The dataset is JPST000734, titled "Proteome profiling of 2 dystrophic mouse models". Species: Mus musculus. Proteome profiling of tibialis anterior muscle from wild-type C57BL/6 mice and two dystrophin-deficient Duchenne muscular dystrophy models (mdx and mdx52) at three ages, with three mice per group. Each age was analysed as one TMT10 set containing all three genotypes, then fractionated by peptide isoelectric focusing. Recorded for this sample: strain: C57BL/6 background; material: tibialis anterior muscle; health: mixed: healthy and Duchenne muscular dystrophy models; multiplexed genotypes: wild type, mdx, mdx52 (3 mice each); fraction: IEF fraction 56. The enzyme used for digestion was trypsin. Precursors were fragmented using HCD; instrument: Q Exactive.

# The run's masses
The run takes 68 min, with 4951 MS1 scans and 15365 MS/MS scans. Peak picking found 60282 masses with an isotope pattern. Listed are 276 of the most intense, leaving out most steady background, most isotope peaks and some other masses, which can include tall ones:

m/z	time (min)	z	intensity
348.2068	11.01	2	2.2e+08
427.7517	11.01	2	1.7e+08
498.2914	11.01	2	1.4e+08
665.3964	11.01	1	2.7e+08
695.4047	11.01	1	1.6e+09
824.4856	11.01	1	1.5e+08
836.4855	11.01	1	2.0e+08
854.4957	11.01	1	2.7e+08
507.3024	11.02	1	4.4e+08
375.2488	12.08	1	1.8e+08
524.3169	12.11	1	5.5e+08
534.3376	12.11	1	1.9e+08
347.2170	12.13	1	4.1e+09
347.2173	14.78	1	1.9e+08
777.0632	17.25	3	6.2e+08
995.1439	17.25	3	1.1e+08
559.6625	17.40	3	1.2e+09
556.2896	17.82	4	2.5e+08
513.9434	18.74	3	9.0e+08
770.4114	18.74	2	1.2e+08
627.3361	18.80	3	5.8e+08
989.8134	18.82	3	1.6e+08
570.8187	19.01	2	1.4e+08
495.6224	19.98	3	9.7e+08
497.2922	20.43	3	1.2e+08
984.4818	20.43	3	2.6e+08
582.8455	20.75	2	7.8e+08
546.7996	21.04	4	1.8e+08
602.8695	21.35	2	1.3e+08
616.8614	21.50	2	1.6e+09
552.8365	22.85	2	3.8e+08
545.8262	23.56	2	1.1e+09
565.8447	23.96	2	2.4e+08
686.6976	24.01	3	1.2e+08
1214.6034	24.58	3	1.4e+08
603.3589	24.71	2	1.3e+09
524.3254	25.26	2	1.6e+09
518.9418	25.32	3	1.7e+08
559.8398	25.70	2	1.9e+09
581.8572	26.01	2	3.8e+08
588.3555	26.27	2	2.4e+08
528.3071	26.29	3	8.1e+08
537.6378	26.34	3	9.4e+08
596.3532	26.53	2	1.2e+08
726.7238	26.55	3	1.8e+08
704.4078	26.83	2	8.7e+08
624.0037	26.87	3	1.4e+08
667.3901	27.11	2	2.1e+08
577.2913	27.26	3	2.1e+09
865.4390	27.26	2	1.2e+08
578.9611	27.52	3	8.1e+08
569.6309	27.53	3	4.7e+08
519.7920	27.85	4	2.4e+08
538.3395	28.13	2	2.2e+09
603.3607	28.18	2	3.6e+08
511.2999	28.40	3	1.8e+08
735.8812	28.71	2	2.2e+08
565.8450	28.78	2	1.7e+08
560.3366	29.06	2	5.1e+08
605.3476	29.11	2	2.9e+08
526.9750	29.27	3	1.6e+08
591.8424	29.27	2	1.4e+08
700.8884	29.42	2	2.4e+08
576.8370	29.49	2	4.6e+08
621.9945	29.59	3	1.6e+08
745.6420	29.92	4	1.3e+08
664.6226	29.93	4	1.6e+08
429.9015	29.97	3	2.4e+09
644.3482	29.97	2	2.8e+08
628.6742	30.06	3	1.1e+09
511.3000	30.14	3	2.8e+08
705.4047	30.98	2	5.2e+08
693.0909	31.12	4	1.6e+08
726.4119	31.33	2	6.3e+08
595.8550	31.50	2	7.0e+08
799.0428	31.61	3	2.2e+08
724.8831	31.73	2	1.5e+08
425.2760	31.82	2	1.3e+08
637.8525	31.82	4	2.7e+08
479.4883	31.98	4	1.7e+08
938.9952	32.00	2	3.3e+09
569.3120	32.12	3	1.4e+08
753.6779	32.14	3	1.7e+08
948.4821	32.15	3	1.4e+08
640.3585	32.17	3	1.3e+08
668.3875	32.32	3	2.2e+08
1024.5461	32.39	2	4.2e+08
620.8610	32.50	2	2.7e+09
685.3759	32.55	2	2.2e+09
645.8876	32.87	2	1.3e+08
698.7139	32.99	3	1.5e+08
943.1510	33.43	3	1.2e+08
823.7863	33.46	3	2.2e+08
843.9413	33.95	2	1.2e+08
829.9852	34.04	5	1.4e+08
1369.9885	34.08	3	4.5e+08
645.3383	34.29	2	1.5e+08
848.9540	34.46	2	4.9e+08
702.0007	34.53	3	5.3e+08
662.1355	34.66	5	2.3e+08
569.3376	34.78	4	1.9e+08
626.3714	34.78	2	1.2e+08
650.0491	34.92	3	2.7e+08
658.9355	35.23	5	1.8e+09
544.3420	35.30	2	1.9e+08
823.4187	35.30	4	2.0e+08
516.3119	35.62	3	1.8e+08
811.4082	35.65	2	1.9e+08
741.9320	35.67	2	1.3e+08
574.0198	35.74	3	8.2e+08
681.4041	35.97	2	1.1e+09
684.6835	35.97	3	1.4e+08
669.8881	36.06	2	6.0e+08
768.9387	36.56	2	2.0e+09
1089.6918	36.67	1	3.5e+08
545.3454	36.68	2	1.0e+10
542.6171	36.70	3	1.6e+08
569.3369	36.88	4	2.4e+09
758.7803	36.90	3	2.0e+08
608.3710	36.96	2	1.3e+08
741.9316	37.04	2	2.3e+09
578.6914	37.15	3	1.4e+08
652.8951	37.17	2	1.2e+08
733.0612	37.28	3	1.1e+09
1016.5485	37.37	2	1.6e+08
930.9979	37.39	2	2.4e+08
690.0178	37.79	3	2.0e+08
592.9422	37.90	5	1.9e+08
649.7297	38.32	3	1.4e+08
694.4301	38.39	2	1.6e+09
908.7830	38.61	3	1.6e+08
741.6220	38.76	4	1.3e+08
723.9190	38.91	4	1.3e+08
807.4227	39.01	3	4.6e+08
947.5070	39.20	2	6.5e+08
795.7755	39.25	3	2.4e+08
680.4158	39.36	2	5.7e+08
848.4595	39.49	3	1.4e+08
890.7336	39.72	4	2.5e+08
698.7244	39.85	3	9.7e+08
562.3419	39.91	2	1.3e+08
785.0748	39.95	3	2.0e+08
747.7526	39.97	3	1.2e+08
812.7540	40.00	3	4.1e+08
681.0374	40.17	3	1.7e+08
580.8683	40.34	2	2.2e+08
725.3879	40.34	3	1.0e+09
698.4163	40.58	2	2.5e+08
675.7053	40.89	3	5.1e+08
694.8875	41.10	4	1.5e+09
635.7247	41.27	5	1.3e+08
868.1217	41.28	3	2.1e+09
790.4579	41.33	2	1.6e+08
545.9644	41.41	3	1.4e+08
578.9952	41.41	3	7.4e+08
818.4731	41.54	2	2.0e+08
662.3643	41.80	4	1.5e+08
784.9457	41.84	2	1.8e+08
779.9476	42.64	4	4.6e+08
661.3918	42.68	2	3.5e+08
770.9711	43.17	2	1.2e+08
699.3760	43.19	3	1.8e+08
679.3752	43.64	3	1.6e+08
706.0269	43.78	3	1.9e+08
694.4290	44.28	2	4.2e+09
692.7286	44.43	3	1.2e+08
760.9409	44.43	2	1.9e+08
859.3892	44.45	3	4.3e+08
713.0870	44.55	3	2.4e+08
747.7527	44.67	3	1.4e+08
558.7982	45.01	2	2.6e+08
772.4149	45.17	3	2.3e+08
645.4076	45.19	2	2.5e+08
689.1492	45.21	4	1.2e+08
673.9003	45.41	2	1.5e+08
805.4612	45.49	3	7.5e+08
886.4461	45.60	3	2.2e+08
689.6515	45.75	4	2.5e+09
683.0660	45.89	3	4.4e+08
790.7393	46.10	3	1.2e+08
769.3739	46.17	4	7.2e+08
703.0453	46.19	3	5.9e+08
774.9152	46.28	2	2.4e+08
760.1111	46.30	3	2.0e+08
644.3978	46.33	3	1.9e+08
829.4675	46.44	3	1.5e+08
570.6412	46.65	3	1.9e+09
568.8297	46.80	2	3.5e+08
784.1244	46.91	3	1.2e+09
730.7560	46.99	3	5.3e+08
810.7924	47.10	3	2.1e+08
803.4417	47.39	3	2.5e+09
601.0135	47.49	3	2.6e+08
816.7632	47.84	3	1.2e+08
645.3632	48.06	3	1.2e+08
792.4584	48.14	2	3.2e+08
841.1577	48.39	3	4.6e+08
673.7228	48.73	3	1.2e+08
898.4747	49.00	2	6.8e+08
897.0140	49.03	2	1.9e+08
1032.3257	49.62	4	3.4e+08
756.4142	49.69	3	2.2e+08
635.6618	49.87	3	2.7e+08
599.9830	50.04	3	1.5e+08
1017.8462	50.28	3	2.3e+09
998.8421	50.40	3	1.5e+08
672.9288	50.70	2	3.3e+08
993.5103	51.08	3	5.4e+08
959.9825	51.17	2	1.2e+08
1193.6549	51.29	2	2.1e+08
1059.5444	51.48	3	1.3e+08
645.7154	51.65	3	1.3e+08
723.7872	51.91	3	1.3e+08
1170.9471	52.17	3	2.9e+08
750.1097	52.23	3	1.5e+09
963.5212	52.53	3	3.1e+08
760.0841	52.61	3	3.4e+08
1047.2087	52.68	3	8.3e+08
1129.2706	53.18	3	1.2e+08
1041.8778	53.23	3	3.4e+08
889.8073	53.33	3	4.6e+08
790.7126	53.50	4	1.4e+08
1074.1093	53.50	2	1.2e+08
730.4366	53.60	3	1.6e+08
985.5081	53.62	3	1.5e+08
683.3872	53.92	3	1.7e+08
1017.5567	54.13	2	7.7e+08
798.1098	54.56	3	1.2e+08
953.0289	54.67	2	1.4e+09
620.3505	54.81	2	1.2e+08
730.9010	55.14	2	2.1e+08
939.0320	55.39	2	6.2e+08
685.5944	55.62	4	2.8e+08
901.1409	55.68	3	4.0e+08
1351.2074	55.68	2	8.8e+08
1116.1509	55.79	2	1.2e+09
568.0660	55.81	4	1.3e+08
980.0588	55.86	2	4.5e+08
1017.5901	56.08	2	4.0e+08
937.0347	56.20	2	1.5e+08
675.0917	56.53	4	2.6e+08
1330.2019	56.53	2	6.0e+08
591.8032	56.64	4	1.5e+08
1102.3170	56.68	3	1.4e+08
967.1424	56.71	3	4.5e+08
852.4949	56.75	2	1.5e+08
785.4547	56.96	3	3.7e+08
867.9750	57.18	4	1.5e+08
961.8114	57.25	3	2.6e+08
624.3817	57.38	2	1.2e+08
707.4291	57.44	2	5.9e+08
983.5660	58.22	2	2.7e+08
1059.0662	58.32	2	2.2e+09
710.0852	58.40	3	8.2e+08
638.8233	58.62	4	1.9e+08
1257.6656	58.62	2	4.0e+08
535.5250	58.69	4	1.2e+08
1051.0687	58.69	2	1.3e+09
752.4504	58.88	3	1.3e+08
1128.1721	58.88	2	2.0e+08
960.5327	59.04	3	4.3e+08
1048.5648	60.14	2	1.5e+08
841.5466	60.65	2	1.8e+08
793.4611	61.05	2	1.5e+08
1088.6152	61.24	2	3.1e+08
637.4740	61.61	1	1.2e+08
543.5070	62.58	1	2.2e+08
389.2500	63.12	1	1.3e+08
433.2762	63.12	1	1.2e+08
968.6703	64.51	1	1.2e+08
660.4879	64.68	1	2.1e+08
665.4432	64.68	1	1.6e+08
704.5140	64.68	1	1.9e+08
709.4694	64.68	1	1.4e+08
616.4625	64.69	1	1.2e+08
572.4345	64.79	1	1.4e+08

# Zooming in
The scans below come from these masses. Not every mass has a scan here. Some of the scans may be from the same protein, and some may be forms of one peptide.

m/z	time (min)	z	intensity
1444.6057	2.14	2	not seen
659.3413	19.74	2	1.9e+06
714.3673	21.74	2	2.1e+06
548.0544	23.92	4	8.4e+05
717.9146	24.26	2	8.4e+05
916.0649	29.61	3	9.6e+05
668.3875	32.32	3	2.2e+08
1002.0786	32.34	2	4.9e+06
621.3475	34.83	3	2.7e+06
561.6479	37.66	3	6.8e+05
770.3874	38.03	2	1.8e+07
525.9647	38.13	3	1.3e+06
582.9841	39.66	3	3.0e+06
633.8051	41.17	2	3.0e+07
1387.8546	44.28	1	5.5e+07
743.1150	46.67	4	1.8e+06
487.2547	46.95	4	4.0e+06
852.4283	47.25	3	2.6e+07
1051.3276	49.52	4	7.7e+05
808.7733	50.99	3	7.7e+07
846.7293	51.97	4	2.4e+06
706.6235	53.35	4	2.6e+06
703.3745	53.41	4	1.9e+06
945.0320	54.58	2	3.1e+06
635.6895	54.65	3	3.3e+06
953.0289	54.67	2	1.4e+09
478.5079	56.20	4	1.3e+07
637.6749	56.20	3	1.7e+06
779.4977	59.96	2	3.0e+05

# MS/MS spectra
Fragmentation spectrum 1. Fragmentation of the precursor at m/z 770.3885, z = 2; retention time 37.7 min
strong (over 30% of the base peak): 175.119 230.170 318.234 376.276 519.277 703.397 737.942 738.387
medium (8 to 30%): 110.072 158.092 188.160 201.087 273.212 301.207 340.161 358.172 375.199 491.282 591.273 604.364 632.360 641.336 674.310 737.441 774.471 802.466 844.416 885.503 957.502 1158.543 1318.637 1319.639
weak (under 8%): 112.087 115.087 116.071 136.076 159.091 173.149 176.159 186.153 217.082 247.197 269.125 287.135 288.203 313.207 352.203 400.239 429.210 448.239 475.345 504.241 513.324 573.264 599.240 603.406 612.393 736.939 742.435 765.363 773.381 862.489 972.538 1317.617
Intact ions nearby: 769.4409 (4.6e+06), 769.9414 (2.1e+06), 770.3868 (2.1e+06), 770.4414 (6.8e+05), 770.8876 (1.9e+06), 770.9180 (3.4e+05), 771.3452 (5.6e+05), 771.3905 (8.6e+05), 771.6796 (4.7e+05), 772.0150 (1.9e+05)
Fragment ions: 175.119 -> y1 +R, 375.199 -> y3 +AE, 504.241 -> y4 +E, 591.273 -> y5 +S, 301.207 -> b1 +[TMT6plex]-A, 519.277 -> b2 +W[Dioxidation], 632.360 -> b3 +I, 703.397 -> b4 +A, 802.466 -> b5 +V, 158.092 -> y1-NH3, 287.135 -> y2-NH3, 358.172 -> y3-NH3, 573.264 -> y5-H2O, 674.310 -> y6-CH4SO, 773.381 -> y7-CH4SO, 844.416 -> y8-CH4SO, 957.502 -> y9-CH4SO, 885.503 -> b6-CH4SO, 972.538 -> b7-CH4SO, 273.212 -> a1, 491.282 -> a2, 604.364 -> a3, 774.471 -> a5, 738.387 -> precursor-CH4SO++, 112.087 -> immonium R-NH3, 159.091 -> immonium W, 230.170 -> cleaved tag
Peptide: [TMT6plex]-AW[Dioxidation]IAVM[Oxidation]SEAER
Confidence: probable, 90%
Protein: Protein kinase C and casein kinase substrate in neurons protein 2 (Pacsin2, Q9WVE8)

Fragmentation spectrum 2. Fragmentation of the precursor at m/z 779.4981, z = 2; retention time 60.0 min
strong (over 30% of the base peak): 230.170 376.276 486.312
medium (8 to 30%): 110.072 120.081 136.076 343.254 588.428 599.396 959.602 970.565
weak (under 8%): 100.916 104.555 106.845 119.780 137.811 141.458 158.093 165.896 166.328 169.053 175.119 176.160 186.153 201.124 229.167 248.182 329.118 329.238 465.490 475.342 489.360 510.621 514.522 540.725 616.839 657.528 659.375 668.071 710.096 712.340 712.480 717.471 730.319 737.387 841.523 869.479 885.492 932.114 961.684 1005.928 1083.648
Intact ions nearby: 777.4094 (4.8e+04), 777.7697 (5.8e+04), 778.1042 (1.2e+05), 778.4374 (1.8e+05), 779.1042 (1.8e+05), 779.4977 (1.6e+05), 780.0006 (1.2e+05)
Fragment ions: 376.276 -> y1 +K[TMT6plex], 475.342 -> y2 +V, 588.428 -> y3 +L, 717.471 -> y4 +E, 959.602 -> y6 +LE, 343.254 -> b1 +[TMT6plex]-L, 486.312 -> b2 +E[Methyl], 599.396 -> b3 +I, 712.480 -> b4 +L, 841.523 -> b5 +E, 970.565 -> b6 +E, 1083.648 -> b7 +L, 230.170 -> cleaved tag
Peptide: [TMT6plex]-LE[Methyl]ILEELVK[TMT6plex]
Confidence: probable, 90%
Protein: Tenascin XB (Tnxb, A0A5F8MPH8)

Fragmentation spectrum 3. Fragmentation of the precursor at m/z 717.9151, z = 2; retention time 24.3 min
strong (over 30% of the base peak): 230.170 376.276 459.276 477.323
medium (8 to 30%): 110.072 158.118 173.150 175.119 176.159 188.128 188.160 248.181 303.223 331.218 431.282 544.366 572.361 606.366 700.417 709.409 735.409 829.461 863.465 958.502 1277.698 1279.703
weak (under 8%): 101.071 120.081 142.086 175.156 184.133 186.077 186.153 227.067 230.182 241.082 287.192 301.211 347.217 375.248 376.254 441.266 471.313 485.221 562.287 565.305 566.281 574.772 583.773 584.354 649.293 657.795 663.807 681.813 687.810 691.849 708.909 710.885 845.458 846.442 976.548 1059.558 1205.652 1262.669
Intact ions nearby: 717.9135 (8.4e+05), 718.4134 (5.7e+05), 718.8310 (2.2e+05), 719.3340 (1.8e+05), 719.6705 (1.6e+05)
Fragment ions: 376.276 -> y1 +K[TMT6plex], 477.323 -> y2 +T, 606.366 -> y3 +E, 735.409 -> y4 +E, 863.465 -> y5 +Q, 976.548 -> y6 +I, 331.218 -> b1 +[TMT6plex]-T, 459.276 -> b2 +Q, 572.361 -> b3 +I, 700.417 -> b4 +Q, 829.461 -> b5 +E, 958.502 -> b6 +E, 1059.558 -> b7 +T, 845.458 -> y5-H2O, 846.442 -> y5-NH3, 441.266 -> b2-H2O, 303.223 -> a1, 431.282 -> a2, 544.366 -> a3, 708.909 -> precursor-H2O++, 101.071 -> immonium Q, 230.170 -> cleaved tag
Peptide: [TMT6plex]-TQIQEETK[TMT6plex]
Confidence: secure, 99%
Protein: EvC complex member EVC (Evc, P57680)

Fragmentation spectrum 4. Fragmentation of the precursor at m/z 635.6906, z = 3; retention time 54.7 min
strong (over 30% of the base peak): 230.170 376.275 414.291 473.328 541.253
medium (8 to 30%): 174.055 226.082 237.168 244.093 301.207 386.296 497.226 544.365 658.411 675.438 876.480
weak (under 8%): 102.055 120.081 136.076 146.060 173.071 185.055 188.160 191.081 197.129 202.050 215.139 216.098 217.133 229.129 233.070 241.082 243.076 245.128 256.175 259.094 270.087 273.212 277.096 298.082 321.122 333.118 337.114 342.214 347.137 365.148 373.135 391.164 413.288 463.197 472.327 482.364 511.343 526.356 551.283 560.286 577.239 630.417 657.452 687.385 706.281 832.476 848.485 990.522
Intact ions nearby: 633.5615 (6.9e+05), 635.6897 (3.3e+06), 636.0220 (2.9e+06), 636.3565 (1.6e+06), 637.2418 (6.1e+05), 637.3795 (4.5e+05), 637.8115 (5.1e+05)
Fragment ions: 376.275 -> y1 +K[TMT6plex], 473.328 -> y2 +P, 237.168 -> y2++, 544.365 -> y3 +A, 657.452 -> y4 +I, 301.207 -> b1 +[TMT6plex]-A, 414.291 -> b2 +L, 511.343 -> b3 +P, 658.411 -> b4 +F, 876.480 -> b5 +W[Dioxidation], 990.522 -> b6 +N, 526.356 -> y3-H2O, 273.212 -> a1, 386.296 -> a2, 630.417 -> a4, 848.485 -> a5, 216.098 -> int(NE-CO), 217.133 -> int(PF-CO), 226.082 -> int(NE-H2O), 241.082 -> int(EE-H2O), 244.093 -> int(NE), 245.128 -> int(PF), 259.094 -> int(EE), 333.118 -> int(W[Dioxidation]N), 373.135 -> int(NEE), 463.197 -> int(PFW[Dioxidation]), 577.239 -> int(PFW[Dioxidation]N), 706.281 -> int(PFW[Dioxidation]NE), 102.055 -> immonium E, 120.081 -> immonium F, 230.170 -> cleaved tag
Peptide: [TMT6plex]-ALPFW[Dioxidation]NEEIAPK[TMT6plex]
Confidence: probable, 90%
Protein: Phosphoglycerate mutase 2 (Pgam2, O70250)

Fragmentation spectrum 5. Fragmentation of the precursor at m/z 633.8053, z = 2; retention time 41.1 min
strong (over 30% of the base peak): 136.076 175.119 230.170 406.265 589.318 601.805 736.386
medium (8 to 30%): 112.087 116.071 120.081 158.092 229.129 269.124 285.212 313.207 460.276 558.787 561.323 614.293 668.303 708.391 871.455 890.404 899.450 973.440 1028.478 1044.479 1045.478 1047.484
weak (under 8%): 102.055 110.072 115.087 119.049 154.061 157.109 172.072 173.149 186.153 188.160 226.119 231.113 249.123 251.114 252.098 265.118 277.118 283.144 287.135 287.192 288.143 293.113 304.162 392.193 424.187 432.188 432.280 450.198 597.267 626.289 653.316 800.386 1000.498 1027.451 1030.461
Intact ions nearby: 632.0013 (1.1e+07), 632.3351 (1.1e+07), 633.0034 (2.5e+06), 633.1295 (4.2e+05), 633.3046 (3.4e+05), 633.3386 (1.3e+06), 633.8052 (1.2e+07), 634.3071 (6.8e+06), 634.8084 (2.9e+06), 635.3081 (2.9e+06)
Fragment ions: 175.119 -> y1 +R, 304.162 -> y2 +E, 614.293 -> y4 +FY, 890.404 -> y6 +FE, 653.316 -> b3 +[TMT6plex]-M[Oxidation]FE, 800.386 -> b4 +F, 157.109 -> y1-H2O, 158.092 -> y1-NH3, 287.135 -> y2-NH3, 450.198 -> y3-NH3, 597.267 -> y4-NH3, 460.276 -> b2-CH4SO, 589.318 -> b3-CH4SO, 736.386 -> b4-CH4SO, 899.450 -> b5-CH4SO, 601.805 -> precursor-CH4SO++, 424.187 -> int(FEF), 102.055 -> immonium E, 112.087 -> immonium R-NH3, 120.081 -> immonium F, 136.076 -> immonium Y, 230.170 -> cleaved tag
Peptide: [TMT6plex]-M[Oxidation]FEFYER
Confidence: secure, 99%
Protein: NADH dehydrogenase [ubiquinone] iron-sulfur protein 2, mitochondrial (Ndufs2, Q91WD5)

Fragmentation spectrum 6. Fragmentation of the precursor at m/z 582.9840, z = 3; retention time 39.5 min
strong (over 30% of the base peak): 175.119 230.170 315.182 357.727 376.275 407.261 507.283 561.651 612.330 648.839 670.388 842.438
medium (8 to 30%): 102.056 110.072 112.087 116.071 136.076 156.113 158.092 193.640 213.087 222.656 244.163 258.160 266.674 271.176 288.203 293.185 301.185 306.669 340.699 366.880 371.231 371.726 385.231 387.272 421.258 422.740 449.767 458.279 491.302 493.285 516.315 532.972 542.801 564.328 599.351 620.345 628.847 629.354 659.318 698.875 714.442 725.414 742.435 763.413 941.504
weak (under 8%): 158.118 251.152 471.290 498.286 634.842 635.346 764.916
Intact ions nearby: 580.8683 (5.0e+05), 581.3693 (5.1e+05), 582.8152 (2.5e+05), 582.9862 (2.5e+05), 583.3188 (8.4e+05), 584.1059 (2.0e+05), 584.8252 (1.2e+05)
Fragment ions: 175.119 -> y1 +R, 288.203 -> y2 +L, 387.272 -> y3 +V, 516.315 -> y4 +E, 193.640 -> b1++ +[TMT6plex]-R, 258.160 -> b2++ +E, 629.354 -> b3 +N, 315.182 -> b3++, 742.435 -> b4 +I, 371.726 -> b4++, 421.258 -> b5++ +V, 449.767 -> b6++ +G, 507.283 -> b7++ +D, 542.801 -> b8++ +A, 158.092 -> y1-NH3, 271.176 -> y2-NH3, 599.351 -> y5-CH4SO, 670.388 -> y6-CH4SO, 842.438 -> y8-CH4SO, 941.504 -> y9-CH4SO, 498.286 -> b2-NH3, 612.330 -> b3-NH3, 306.669 -> b3-NH3++, 725.414 -> b4-NH3, 714.442 -> a4, 561.651 -> precursor-CH4SO+++, 102.056 -> immonium E, 112.087 -> immonium R-NH3, 230.170 -> cleaved tag
Peptide: [TMT6plex]-RENIVGDAM[Oxidation]EVLR
Confidence: secure, 99%
Protein: Probable E3 ubiquitin-protein ligase HERC4 (Herc4, Q6PAV2)

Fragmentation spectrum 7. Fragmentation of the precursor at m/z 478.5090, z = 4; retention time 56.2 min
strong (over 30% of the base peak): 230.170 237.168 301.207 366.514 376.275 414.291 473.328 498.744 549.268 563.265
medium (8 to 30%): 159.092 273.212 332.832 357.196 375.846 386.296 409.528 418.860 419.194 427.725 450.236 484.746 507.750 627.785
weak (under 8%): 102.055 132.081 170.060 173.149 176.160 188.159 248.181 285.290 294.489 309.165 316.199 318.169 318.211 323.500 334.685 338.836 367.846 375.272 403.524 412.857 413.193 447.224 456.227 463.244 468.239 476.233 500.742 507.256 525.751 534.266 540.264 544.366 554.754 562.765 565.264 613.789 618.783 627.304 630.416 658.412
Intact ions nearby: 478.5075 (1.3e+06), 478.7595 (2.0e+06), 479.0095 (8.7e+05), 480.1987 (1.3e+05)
Compared with scan 4, the neutral mass is about 5.96 Da heavier. The peaks in common include scan 4's b1, b2, b4, y1, y2, y2++ and y3.
Fragment ions: 376.275 -> y1 +K[TMT6plex], 473.328 -> y2 +P, 237.168 -> y2++, 544.366 -> y3 +A, 534.266 -> y7++, 627.304 -> y8++ +W, 301.207 -> b1 +[TMT6plex]-A, 414.291 -> b2 +L, 658.412 -> b4 +PF, 468.239 -> y6-H2O++, 525.751 -> y7-NH3++, 273.212 -> a1, 386.296 -> a2, 630.416 -> a4, 102.055 -> immonium E, 159.092 -> immonium W, 230.170 -> cleaved tag
Peptide: [TMT6plex]-ALPFWNEEIAPK[TMT6plex] plus a calcium ion in place of two protons (+37.947 Da), site not determined
Confidence: probable, 90%
Protein: Phosphoglycerate mutase 2 (Pgam2, O70250)

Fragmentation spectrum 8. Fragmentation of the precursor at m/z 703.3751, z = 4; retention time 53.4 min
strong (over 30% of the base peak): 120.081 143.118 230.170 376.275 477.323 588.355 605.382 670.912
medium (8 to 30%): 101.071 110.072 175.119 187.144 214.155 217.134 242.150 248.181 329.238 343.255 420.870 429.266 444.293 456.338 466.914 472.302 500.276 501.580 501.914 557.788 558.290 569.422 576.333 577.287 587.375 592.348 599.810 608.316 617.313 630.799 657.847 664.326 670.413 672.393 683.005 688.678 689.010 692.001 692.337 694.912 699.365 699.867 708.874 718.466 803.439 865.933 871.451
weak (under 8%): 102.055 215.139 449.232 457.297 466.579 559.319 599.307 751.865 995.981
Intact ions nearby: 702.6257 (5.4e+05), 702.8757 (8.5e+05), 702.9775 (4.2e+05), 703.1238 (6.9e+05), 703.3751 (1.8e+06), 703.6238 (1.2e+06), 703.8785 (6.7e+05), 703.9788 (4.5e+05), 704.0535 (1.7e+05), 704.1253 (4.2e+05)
Fragment ions: 175.119 -> y1 +R, 444.293 -> y4 +VAV, 559.319 -> y5 +D, 803.439 -> y7 +PF, 500.276 -> b4++, 557.788 -> b5++ +D, 608.316 -> b6++ +T, 657.847 -> b7++ +V, 599.307 -> b6-H2O++, 699.365 -> b8-H2O++, 871.451 -> b11-NH3++, 102.055 -> immonium E, 110.072 -> immonium H, 120.081 -> immonium F, 230.170 -> cleaved tag, 558.290 -> b5++ iso1, 599.810 -> b6-H2O++ iso1, 699.867 -> b8-H2O++ iso1
Peptide: [TMT6plex]-C[Carbamidomethyl]HK[TMT6plex]DDTVTIETVFPFDVAVR at M+3
Confidence: probable, 85%
Protein: Trafficking protein particle complex subunit 11 (Trappc11, B2RXC1)

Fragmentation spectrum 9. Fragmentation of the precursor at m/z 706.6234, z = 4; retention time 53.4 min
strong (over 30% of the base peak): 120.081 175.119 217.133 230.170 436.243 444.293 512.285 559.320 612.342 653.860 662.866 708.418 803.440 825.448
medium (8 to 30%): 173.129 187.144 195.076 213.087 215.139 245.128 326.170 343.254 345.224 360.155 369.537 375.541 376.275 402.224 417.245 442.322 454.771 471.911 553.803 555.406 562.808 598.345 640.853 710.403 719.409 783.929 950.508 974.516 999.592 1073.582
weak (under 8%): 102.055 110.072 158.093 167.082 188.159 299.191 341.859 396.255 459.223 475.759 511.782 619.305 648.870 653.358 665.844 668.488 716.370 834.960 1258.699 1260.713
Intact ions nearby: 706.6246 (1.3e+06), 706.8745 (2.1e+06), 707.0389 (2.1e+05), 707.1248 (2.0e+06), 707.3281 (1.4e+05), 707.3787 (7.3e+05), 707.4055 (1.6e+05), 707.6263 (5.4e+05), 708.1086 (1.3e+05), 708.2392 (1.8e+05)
Fragment ions: 175.119 -> y1 +R, 345.224 -> y3 +AV, 444.293 -> y4 +V, 559.320 -> y5 +D, 803.440 -> y7 +PF, 402.224 -> y7++, 950.508 -> y8 +F, 475.759 -> y8++, 665.844 -> b7++, 716.370 -> b8++ +T, 158.093 -> y1-NH3, 360.155 -> int(PFD), 459.223 -> int(PFDV), 102.055 -> immonium E, 110.072 -> immonium H, 120.081 -> immonium F, 230.170 -> cleaved tag
Peptide: [TMT6plex]-C[Carbamidomethyl]H[Oxidation]K[TMT6plex]DDTVTIETVFPFDVAVR
Confidence: outside chance, 35%
Protein: Trafficking protein particle complex subunit 11 (Trappc11, B2RXC1), if the peptide is right

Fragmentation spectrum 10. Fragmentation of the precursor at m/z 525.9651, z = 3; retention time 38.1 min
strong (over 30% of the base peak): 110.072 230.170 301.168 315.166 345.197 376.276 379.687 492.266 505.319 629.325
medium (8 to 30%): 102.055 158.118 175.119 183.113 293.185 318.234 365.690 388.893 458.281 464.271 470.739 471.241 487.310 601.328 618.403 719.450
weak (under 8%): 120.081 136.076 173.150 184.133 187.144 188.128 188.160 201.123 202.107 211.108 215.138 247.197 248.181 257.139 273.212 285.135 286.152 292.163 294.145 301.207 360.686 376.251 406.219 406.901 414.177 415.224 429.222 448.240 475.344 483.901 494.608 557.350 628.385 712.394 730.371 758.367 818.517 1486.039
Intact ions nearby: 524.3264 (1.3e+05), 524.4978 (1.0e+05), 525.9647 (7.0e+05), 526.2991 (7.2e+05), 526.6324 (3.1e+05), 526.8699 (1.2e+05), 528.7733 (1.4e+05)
Fragment ions: 376.276 -> y1 +K[TMT6plex], 505.319 -> y2 +E, 618.403 -> y3 +L, 719.450 -> y4 +T, 818.517 -> y5 +V, 345.197 -> b1 +[TMT6plex]-D, 492.266 -> b2 +F, 629.325 -> b3 +H, 315.166 -> b3++, 758.367 -> b4 +E, 379.687 -> b4++, 429.222 -> b5++ +V, 487.310 -> y2-H2O, 470.739 -> b6-H2O++, 464.271 -> a2, 601.328 -> a3, 730.371 -> a4, 183.113 -> int(VT-H2O), 187.144 -> int(TL-CO), 201.123 -> int(VT), 215.138 -> int(TL), 257.139 -> int(FH-CO), 285.135 -> int(FH), 414.177 -> int(FHE), 102.055 -> immonium E, 110.072 -> immonium H, 120.081 -> immonium F, 230.170 -> cleaved tag, 471.241 -> b6-H2O++ iso1
Peptide: [TMT6plex]-DFHEVTLEK[TMT6plex]
Confidence: secure, 99%
Protein: Nuclear prelamin A recognition factor (Narf, Q9CYQ7)

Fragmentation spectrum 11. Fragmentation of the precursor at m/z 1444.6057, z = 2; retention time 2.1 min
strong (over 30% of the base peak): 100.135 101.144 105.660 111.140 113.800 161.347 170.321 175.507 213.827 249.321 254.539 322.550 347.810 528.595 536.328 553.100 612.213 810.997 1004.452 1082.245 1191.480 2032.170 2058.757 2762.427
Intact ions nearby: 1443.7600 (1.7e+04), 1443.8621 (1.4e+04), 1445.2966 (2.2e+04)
Fragment ions: no assignments
Peptide: unidentified

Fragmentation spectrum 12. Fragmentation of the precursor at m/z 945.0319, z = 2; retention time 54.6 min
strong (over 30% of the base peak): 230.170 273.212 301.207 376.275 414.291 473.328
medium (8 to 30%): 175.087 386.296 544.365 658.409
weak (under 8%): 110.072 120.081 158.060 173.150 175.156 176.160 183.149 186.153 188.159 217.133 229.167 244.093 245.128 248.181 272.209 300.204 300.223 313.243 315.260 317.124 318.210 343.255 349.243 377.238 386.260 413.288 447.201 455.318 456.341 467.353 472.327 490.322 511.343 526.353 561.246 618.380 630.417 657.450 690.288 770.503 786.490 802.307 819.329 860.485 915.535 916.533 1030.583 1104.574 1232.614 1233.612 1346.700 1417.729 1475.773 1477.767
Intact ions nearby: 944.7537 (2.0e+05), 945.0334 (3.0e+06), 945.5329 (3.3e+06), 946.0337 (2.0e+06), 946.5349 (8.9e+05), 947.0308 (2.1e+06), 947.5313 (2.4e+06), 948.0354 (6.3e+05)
Relative to scan 4, the neutral mass is about 16.00 Da lighter. Recurring here: that scan's b1, b2, b3, b4, y1, y2, y3 and y4. Shifted by that mass: that scan's b5 to 860.485.
Fragment ions: 376.275 -> y1 +K[TMT6plex], 473.328 -> y2 +P, 544.365 -> y3 +A, 657.450 -> y4 +I, 786.490 -> y5 +E, 915.535 -> y6 +E, 1475.773 -> y10, 301.207 -> b1 +[TMT6plex]-A, 414.291 -> b2 +L, 511.343 -> b3 +P, 658.409 -> b4 +F, 860.485 -> b5 +W[Oxidation], 1232.614 -> b8 +NEE, 455.318 -> y2-H2O, 526.353 -> y3-H2O, 273.212 -> a1, 386.296 -> a2, 630.417 -> a4, 217.133 -> int(PF-CO), 244.093 -> int(NE), 245.128 -> int(PF), 317.124 -> int(W[Oxidation]N), 447.201 -> int(PFW[Oxidation]), 561.246 -> int(PFW[Oxidation]N), 690.288 -> int(PFW[Oxidation]NE), 819.329 -> int(PFW[Oxidation]NEE), 120.081 -> immonium F, 230.170 -> cleaved tag, 916.533 -> y6 iso1, 1233.612 -> b8 iso1
Peptide: [TMT6plex]-ALPFW[Oxidation]NEEIAPK[TMT6plex]
Confidence: probable, 90%
Protein: Phosphoglycerate mutase 2 (Pgam2, O70250)

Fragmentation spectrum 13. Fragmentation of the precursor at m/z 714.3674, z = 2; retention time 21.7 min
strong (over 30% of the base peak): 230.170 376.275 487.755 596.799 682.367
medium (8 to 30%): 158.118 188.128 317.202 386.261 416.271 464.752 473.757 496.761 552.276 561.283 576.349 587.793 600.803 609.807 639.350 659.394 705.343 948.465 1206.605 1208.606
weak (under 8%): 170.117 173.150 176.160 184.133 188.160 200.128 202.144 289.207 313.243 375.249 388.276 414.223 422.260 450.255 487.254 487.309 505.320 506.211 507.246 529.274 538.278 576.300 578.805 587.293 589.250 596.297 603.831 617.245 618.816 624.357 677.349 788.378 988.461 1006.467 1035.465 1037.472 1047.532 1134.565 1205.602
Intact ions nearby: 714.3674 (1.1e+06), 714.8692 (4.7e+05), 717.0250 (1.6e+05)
Fragment ions: 376.275 -> y1 +K[TMT6plex], 505.320 -> y2 +E, 576.349 -> y3 +A, 317.202 -> b1 +[TMT6plex]-S, 416.271 -> b2 +V, 576.300 -> b3 +C[Carbamidomethyl], 705.343 -> b4 +E, 487.309 -> y2-H2O, 659.394 -> y4-CH4SO, 948.465 -> y6-CH4SO, 1047.532 -> y7-CH4SO, 788.378 -> b5-CH4SO, 988.461 -> b7-CH4SO, 289.207 -> a1, 388.276 -> a2, 677.349 -> a4, 682.367 -> precursor-CH4SO++, 230.170 -> cleaved tag
Peptide: [TMT6plex]-SVC[Carbamidomethyl]EM[Oxidation]AEK[TMT6plex]
Confidence: probable, 90%
Protein: Perilipin-2 (Plin2, P43883)

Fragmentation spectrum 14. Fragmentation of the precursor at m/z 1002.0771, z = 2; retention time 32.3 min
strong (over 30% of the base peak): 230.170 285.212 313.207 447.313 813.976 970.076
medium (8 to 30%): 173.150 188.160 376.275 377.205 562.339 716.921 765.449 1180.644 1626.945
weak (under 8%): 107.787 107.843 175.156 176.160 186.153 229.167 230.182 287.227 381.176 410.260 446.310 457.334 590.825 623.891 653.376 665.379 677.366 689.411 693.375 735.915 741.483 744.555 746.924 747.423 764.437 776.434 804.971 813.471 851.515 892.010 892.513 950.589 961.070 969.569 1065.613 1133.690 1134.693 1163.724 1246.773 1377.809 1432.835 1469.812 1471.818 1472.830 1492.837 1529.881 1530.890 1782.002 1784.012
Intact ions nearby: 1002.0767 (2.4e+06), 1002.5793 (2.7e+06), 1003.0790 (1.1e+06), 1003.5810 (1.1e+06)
Fragment ions: 376.275 -> y1 +K[TMT6plex], 447.313 -> y2 +A, 562.339 -> y3 +D, 677.366 -> y4 +D, 776.434 -> y5 +V, 1133.690 -> y6 +K[TMT6plex], 1246.773 -> y7 +I, 623.891 -> y7++, 1432.835 -> y9 +GE, 716.921 -> y9++, 1529.881 -> y10 +P, 765.449 -> y10++, 1626.945 -> y11 +P, 813.976 -> y11++, 377.205 -> b1 +[TMT6plex]-M[Oxidation], 804.971 -> y11-H2O++, 410.260 -> b2-CH4SO, 693.375 -> b5-CH4SO, 1163.724 -> b7-CH4SO, 1377.809 -> b9-CH4SO, 1492.837 -> b10-CH4SO, 970.076 -> precursor-CH4SO++, 381.176 -> int(PPGE), 851.515 -> int(PPGEIK[TMT6plex]), 230.170 -> cleaved tag, 1530.890 -> y10 iso1
Peptide: [TMT6plex]-M[Oxidation]PPGEIK[TMT6plex]VDDAK[TMT6plex]
Confidence: secure, 99%
Protein: NADH dehydrogenase [ubiquinone] iron-sulfur protein 2, mitochondrial (Ndufs2, Q91WD5)

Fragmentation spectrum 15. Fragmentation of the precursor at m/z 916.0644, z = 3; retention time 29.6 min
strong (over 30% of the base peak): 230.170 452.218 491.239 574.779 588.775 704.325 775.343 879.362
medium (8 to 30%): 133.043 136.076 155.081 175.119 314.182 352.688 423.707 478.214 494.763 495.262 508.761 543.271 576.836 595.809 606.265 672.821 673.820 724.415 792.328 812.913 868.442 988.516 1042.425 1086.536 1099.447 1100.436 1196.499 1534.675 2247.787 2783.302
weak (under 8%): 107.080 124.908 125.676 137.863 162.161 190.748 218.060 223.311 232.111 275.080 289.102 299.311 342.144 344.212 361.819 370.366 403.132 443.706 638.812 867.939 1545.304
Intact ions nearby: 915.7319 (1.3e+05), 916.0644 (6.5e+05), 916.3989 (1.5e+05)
Fragment ions: 175.119 -> y1 +R, 491.239 -> y4 +C[Carbamidomethyl]GV, 606.265 -> y5 +D, 792.328 -> y7 +GE, 879.362 -> y8 +S, 1042.425 -> y9 +Y, 1099.447 -> y10 +G, 1196.499 -> y11 +P, 423.707 -> b5++, 452.218 -> b6++ +G, 508.761 -> b7++ +L, 588.775 -> b8++ +C[Carbamidomethyl], 775.343 -> b11++ +VC[Carbamidomethyl]N, 314.182 -> y3-NH3, 443.706 -> b6-NH3++, 155.081 -> int(PG), 218.060 -> int(C[Carbamidomethyl]G), 275.080 -> int(C[Carbamidomethyl]N), 133.043 -> immonium C(cam), 136.076 -> immonium Y, 230.170 -> cleaved tag
Peptide: [TMT6plex]-GRC[Carbamidomethyl]ENGLC[Carbamidomethyl]VC[Carbamidomethyl]NPGYSGEDC[Carbamidomethyl]GVR at M+1
Confidence: secure, 99%
Protein: Tenascin XB (Tnxb, A0A5F8MPH8)

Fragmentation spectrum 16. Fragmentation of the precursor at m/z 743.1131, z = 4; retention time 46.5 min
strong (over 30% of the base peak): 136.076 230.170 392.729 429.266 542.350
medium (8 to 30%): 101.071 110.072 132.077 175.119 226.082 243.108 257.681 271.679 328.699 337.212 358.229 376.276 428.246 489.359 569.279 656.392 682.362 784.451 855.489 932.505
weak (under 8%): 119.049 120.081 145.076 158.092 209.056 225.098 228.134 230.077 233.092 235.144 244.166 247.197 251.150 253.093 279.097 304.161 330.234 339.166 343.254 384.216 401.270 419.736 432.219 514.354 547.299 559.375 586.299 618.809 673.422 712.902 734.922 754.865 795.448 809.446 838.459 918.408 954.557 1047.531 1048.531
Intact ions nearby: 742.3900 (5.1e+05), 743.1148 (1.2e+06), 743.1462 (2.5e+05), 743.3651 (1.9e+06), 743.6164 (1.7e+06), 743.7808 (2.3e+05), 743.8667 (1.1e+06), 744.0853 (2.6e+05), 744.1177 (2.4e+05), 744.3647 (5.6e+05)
Fragment ions: 175.119 -> y1 +R, 304.161 -> y2 +E, 432.219 -> y3 +Q, 569.279 -> y4 +H, 682.362 -> y5 +L, 795.448 -> y6 +L, 932.505 -> y7 +H, 1047.531 -> y8 +D, 754.865 -> y12++, 358.229 -> b1 +[TMT6plex]-Q, 429.266 -> b2 +A, 542.350 -> b3 +L, 656.392 -> b4 +N, 784.451 -> b5 +Q, 855.489 -> b6 +A, 954.557 -> b7 +V, 158.092 -> y1-NH3, 918.408 -> y15-NH3++, 838.459 -> b6-NH3, 330.234 -> a1, 401.270 -> a2, 514.354 -> a3, 225.098 -> int(DH-CO), 228.134 -> int(LN), 230.077 -> int(DN), 243.108 -> int(NQ), 251.150 -> int(HL), 253.093 -> int(DH), 279.097 -> int(YD), 101.071 -> immonium Q, 110.072 -> immonium H, 136.076 -> immonium Y, 230.170 -> cleaved tag, 1048.531 -> y8 iso1
Peptide: [TMT6plex]-QALNQAVYDNDSC[Carbamidomethyl]TLDHLLHQER
Confidence: secure, 99%
Protein: Ankyrin repeat and SOCS box protein 12 (Asb12, Q9D738)

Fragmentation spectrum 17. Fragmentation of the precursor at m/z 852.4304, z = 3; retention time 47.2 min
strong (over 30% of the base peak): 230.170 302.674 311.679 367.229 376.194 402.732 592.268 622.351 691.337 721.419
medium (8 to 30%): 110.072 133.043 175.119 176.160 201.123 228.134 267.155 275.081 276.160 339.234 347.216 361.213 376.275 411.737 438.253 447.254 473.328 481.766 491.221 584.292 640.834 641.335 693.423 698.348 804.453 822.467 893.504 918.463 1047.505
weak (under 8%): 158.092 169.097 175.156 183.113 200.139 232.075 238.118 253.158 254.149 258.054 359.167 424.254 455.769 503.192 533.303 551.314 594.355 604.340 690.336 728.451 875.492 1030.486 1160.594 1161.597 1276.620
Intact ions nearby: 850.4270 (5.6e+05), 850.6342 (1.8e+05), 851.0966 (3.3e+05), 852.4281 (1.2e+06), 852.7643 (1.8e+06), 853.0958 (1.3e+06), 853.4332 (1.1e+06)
Fragment ions: 175.119 -> y1 +R, 376.194 -> y3 +SN, 491.221 -> y4 +D, 592.268 -> y5 +T, 691.337 -> y6 +V, 918.463 -> y8 +NL, 1047.505 -> y9 +E, 1160.594 -> y10 +L, 367.229 -> b1 +[TMT6plex]-H, 551.314 -> b3 +PS, 276.160 -> b3++, 622.351 -> b4 +A, 311.679 -> b4++, 721.419 -> b5 +V, 361.213 -> b5++, 822.467 -> b6 +T, 411.737 -> b6++, 893.504 -> b7 +A, 447.254 -> b7++, 584.292 -> b9++ +C[Carbamidomethyl]N, 640.834 -> b10++ +L, 698.348 -> b11++ +D, 158.092 -> y1-NH3, 359.167 -> y3-NH3, 1030.486 -> y9-NH3, 533.303 -> b3-H2O, 267.155 -> b3-H2O++, 604.340 -> b4-H2O, 302.674 -> b4-H2O++, 804.453 -> b6-H2O, 402.732 -> b6-H2O++, 875.492 -> b7-H2O, 438.253 -> b7-H2O++, 339.234 -> a1, 594.355 -> a4, 693.423 -> a5, 183.113 -> int(VT-H2O), 200.139 -> int(NL-CO), 201.123 -> int(VT), 228.134 -> int(NL), 232.075 -> int(AC[Carbamidomethyl]), 275.081 -> int(C[Carbamidomethyl]N), 503.192 -> int(C[Carbamidomethyl]NLD), 110.072 -> immonium H, 133.043 -> immonium C(cam), 230.170 -> cleaved tag, 641.335 -> b10++ iso1, 1161.597 -> y10 iso1
Peptide: [TMT6plex]-HPSAVTAC[Carbamidomethyl]NLDLENLVTDSNR
Confidence: secure, 99%
Protein: Coatomer subunit gamma-1 (Copg1, Q9QZE5)

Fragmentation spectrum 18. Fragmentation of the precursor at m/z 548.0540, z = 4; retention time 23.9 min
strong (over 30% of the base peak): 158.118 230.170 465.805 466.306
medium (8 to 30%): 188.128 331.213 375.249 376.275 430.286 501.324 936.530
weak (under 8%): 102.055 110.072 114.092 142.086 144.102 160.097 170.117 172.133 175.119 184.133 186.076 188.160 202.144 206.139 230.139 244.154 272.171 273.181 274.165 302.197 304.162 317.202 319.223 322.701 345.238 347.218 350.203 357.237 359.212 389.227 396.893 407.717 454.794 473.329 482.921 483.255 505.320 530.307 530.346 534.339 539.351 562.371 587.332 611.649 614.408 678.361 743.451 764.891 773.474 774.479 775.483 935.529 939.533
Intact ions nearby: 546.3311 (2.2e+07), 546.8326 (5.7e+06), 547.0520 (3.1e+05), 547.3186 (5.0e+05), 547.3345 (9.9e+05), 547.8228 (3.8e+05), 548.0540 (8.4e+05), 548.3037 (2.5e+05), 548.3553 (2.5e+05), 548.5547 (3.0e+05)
Fragment ions: 376.275 -> y1 +K[TMT6plex], 505.320 -> y2 +E, 331.213 -> y3++ +R, 396.893 -> y7+++, 482.921 -> y9+++ +EE, 317.202 -> b1 +[TMT6plex]-S, 430.286 -> b2 +L, 501.324 -> b3 +A, 614.408 -> b4 +L, 743.451 -> b5 +E, 764.891 -> b11++, 244.154 -> y2-H2O++, 322.701 -> y3-NH3++, 473.329 -> a3, 102.055 -> immonium E, 230.170 -> cleaved tag, 483.255 -> y9+++ iso1
Peptide: [TMT6plex]-SLALEEEQRQDREK[TMT6plex]
Confidence: secure, 99%
Protein: Protein-cysteine N-palmitoyltransferase HHAT-like protein (Hhatl, Q9D1G3)

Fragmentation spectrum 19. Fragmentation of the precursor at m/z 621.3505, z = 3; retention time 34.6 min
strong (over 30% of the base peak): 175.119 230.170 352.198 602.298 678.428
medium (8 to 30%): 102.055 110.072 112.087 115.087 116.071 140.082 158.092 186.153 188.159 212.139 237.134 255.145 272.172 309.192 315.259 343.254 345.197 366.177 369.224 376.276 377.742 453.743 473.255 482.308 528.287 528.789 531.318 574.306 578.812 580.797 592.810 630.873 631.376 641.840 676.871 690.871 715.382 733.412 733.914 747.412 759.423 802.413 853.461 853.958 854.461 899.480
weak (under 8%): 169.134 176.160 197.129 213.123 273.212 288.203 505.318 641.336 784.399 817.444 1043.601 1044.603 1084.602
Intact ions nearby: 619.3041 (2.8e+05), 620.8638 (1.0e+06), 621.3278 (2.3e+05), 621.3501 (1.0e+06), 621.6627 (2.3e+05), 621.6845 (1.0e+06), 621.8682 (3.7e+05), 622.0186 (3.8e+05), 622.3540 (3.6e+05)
Fragment ions: 175.119 -> y1 +R, 272.172 -> y2 +P, 369.224 -> y3 +P, 482.308 -> y4 +L, 678.428 -> y6 +PV, 630.873 -> y11++, 759.423 -> y13++ +QE, 345.197 -> b1 +[TMT6plex]-D, 473.255 -> b2 +Q, 602.298 -> b3 +E, 715.382 -> b4 +L, 802.413 -> b5 +S, 528.287 -> b7++ +PR, 592.810 -> b8++ +E, 641.336 -> b9++ +P, 690.871 -> b10++ +V, 747.412 -> b11++ +L, 158.092 -> y1-NH3, 255.145 -> y2-NH3, 352.198 -> y3-NH3, 1043.601 -> y9-NH3, 784.399 -> b5-H2O, 574.306 -> a3, 169.134 -> int(PV-CO), 197.129 -> int(PV), 102.055 -> immonium E, 112.087 -> immonium R-NH3, 230.170 -> cleaved tag, 528.789 -> b7++ iso1, 641.840 -> b9++ iso1, 1044.603 -> y9-NH3 iso1
Peptide: [TMT6plex]-DQELSPREPVLPPR
Confidence: secure, 99%
Protein: NADH dehydrogenase [ubiquinone] 1 beta subcomplex subunit 6 (Ndufb6, Q3UIU2)

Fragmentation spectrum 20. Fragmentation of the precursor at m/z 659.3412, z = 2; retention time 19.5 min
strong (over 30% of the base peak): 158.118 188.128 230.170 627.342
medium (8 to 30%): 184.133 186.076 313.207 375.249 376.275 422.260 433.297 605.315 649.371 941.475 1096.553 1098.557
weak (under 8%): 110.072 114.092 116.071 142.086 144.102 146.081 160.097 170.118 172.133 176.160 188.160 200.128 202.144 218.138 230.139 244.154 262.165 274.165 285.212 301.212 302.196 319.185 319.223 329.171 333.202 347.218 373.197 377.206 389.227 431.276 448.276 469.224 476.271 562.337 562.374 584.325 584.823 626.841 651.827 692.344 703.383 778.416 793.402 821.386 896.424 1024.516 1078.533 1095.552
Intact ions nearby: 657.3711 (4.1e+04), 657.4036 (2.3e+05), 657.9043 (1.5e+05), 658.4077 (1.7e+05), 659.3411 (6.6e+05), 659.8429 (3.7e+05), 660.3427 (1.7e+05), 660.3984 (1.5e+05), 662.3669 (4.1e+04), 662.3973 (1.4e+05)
Fragment ions: 376.275 -> y1 +K[TMT6plex], 433.297 -> y2 +G, 562.337 -> y3 +E, 649.371 -> y4 +S, 778.416 -> y5 +E, 941.475 -> y6 +Y, 377.206 -> b1 +[TMT6plex]-M[Oxidation], 476.271 -> b2-CH4SO, 605.315 -> b3-CH4SO, 692.344 -> b4-CH4SO, 821.386 -> b5-CH4SO, 627.342 -> precursor-CH4SO++, 230.170 -> cleaved tag
Peptide: [TMT6plex]-M[Oxidation]YESEGK[TMT6plex]
Confidence: probable, 90%
Protein: Uveal autoantigen with coiled-coil domains and ankyrin repeats (Uaca, Q8CGB3)

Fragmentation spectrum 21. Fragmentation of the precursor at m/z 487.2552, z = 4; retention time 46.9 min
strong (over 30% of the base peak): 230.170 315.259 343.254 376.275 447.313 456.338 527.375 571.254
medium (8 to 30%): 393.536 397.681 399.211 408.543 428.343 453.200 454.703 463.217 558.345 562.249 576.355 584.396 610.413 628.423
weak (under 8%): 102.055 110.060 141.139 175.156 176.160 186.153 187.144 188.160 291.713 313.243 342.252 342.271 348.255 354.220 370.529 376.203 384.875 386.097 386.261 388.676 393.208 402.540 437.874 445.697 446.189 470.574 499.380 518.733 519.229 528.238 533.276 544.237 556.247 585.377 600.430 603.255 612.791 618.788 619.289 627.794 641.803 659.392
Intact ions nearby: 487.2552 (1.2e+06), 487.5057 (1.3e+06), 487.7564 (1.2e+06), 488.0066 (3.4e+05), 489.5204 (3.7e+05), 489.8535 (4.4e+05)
Fragment ions: 376.275 -> y1 +K[TMT6plex], 447.313 -> y2 +A, 603.255 -> y8++, 343.254 -> b1 +[TMT6plex]-I, 456.338 -> b2 +L, 527.375 -> b3 +A, 628.423 -> b4 +T, 571.254 -> y8-CH4SO++, 610.413 -> b4-H2O, 315.259 -> a1, 428.343 -> a2, 499.380 -> a3, 600.430 -> a4, 102.055 -> immonium E, 230.170 -> cleaved tag
Peptide: [TMT6plex]-ILATLSENNM[Oxidation]EAK[TMT6plex], carrying a calcium ion in place of two protons (+37.947 Da) at an undetermined site
Confidence: probable, 90%
Protein: Large ribosomal subunit protein mL46 (Mrpl46, Q9EQI8)

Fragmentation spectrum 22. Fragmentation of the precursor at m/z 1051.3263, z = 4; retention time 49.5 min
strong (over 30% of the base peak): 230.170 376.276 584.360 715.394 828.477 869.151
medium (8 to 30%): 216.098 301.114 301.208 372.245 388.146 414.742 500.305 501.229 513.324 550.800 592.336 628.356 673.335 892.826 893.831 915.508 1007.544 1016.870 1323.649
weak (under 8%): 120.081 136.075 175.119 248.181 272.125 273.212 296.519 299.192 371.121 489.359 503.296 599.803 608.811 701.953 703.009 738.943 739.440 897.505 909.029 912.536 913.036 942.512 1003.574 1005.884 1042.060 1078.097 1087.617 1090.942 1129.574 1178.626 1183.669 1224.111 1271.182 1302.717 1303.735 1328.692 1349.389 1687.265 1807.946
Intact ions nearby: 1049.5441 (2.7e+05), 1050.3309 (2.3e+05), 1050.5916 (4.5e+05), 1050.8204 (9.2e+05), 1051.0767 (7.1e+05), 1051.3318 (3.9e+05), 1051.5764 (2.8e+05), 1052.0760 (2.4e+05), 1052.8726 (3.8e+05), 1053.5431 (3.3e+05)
Fragment ions: 376.276 -> y1 +K[TMT6plex], 489.359 -> y2 +I, 301.208 -> b1 +[TMT6plex]-A, 372.245 -> b2 +A, 500.305 -> b3 +Q, 715.394 -> b5 +SQ, 828.477 -> b6 +L, 915.508 -> b7 +S, 1328.692 -> b11, 897.505 -> b7-H2O, 273.212 -> a1, 272.125 -> int(DGV), 301.114 -> int(QGD), 388.146 -> int(SQGD), 230.170 -> cleaved tag
Peptide: [TMT6plex]-AAQSQLSQGDLVVAIDGVNTDTM[Oxidation]THLEAQNK[TMT6plex]IK[TMT6plex] at M+3
Confidence: favoured, 80%
Protein: LIM domain-binding protein 3 (Ldb3, Q9JKS4), if the peptide is right

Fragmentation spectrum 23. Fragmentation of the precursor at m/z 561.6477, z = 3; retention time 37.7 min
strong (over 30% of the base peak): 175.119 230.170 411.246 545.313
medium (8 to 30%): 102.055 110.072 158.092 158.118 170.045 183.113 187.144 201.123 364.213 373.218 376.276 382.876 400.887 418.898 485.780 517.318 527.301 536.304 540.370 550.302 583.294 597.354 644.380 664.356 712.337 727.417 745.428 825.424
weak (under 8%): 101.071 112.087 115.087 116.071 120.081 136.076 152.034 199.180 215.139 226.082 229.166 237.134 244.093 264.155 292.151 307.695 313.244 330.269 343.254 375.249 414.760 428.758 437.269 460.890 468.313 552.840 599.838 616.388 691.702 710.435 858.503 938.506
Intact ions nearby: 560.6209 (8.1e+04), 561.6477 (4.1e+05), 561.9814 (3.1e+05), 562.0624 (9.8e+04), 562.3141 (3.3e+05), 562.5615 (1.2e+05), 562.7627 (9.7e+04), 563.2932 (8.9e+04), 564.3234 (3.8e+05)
Fragment ions: 175.119 -> y1 +R, 411.246 -> y3 +HV, 583.294 -> y5 +GD, 292.151 -> y5++, 712.337 -> y6 +E, 825.424 -> y7 +L, 938.506 -> y8 +L, 545.313 -> b2 +[TMT6plex]-SK[Succinyl], 644.380 -> b3 +V, 745.428 -> b4 +T, 373.218 -> b4++, 158.092 -> y1-NH3, 527.301 -> b2-H2O, 264.155 -> b2-H2O++, 727.417 -> b4-H2O, 364.213 -> b4-H2O++, 517.318 -> a2, 616.388 -> a3, 183.113 -> int(VT-H2O), 187.144 -> int(TL-CO), 201.123 -> int(VT), 215.139 -> int(TL), 237.134 -> int(HV), 102.055 -> immonium E, 110.072 -> immonium H, 112.087 -> immonium R-NH3, 230.170 -> cleaved tag
Peptide: [TMT6plex]-SK[Succinyl]VTLLEGDHVR
Confidence: probable, 90%
Protein: Cold shock domain-containing protein E1 (Csde1, Q91W50)

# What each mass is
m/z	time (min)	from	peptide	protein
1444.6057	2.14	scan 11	no label	-
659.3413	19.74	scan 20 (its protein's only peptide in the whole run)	[TMT6plex]-M[Oxidation]YESEGK[TMT6plex]	Uaca (rests on one peptide)
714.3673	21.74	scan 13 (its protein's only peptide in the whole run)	[TMT6plex]-SVC[Carbamidomethyl]EM[Oxidation]AEK[TMT6plex]	Plin2 (rests on one peptide)
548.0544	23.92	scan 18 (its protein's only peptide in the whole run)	[TMT6plex]-SLALEEEQRQDREK[TMT6plex]	Hhatl (rests on one peptide)
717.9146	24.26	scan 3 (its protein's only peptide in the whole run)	[TMT6plex]-TQIQEETK[TMT6plex]	Evc (rests on one peptide)
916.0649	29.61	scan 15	[TMT6plex]-GRC[Carbamidomethyl]ENGLC[Carbamidomethyl]VC[Carbamidomethyl]NPGYSGEDC[Carbamidomethyl]GVR at M+1	Tnxb
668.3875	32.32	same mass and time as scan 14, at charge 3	[TMT6plex]-M[Oxidation]PPGEIK[TMT6plex]VDDAK[TMT6plex]	Ndufs2
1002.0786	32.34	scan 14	[TMT6plex]-M[Oxidation]PPGEIK[TMT6plex]VDDAK[TMT6plex]	Ndufs2
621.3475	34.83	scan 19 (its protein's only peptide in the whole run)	[TMT6plex]-DQELSPREPVLPPR	Ndufb6 (rests on one peptide)
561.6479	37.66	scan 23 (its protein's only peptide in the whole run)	[TMT6plex]-SK[Succinyl]VTLLEGDHVR	Csde1 (rests on one peptide)
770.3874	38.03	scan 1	[TMT6plex]-AW[Dioxidation]IAVM[Oxidation]SEAER	Pacsin2
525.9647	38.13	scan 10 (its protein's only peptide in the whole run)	[TMT6plex]-DFHEVTLEK[TMT6plex]	Narf (rests on one peptide)
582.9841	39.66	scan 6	[TMT6plex]-RENIVGDAM[Oxidation]EVLR	Herc4
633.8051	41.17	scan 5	[TMT6plex]-M[Oxidation]FEFYER	Ndufs2
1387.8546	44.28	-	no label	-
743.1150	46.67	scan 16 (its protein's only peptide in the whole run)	[TMT6plex]-QALNQAVYDNDSC[Carbamidomethyl]TLDHLLHQER	Asb12 (rests on one peptide)
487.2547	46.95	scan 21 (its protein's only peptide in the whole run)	[TMT6plex]-ILATLSENNM[Oxidation]EAK[TMT6plex] + a calcium ion in place of two protons (+37.947 Da) (site open)	Mrpl46 (rests on one peptide)
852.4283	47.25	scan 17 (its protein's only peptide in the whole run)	[TMT6plex]-HPSAVTAC[Carbamidomethyl]NLDLENLVTDSNR	Copg1 (rests on one peptide)
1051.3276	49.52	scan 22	[TMT6plex]-AAQSQLSQGDLVVAIDGVNTDTM[Oxidation]THLEAQNK[TMT6plex]IK[TMT6plex] at M+3 (uncertain)	Ldb3, if the peptide is right
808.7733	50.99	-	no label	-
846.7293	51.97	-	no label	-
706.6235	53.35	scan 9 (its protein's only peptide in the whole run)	[TMT6plex]-C[Carbamidomethyl]H[Oxidation]K[TMT6plex]DDTVTIETVFPFDVAVR (only a guess)	Trappc11, if the peptide is right (rests on one peptide)
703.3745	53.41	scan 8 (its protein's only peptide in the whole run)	[TMT6plex]-C[Carbamidomethyl]HK[TMT6plex]DDTVTIETVFPFDVAVR at M+3	Trappc11 (rests on one peptide)
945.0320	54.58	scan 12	[TMT6plex]-ALPFW[Oxidation]NEEIAPK[TMT6plex]	Pgam2
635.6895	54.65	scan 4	[TMT6plex]-ALPFW[Dioxidation]NEEIAPK[TMT6plex]	Pgam2
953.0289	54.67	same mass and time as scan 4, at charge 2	[TMT6plex]-ALPFW[Dioxidation]NEEIAPK[TMT6plex]	Pgam2
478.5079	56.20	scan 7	[TMT6plex]-ALPFWNEEIAPK[TMT6plex] plus a calcium ion in place of two protons (+37.947 Da), site not determined	Pgam2
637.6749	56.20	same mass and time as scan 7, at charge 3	[TMT6plex]-ALPFWNEEIAPK[TMT6plex] plus a calcium ion in place of two protons (+37.947 Da), site not determined	Pgam2
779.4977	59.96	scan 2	[TMT6plex]-LE[Methyl]ILEELVK[TMT6plex]	Tnxb

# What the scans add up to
- Scans 2 and 15: 2 peptides of Tenascin XB (Tnxb, A0A5F8MPH8). These scans cover residues 96-104 and 275-296 of its 4356 residues.
- Scans 5 and 14: 2 peptides of NADH dehydrogenase [ubiquinone] iron-sulfur protein 2, mitochondrial (Ndufs2, Q91WD5). These scans cover residues 210-216 and 351-362 of its 463 residues.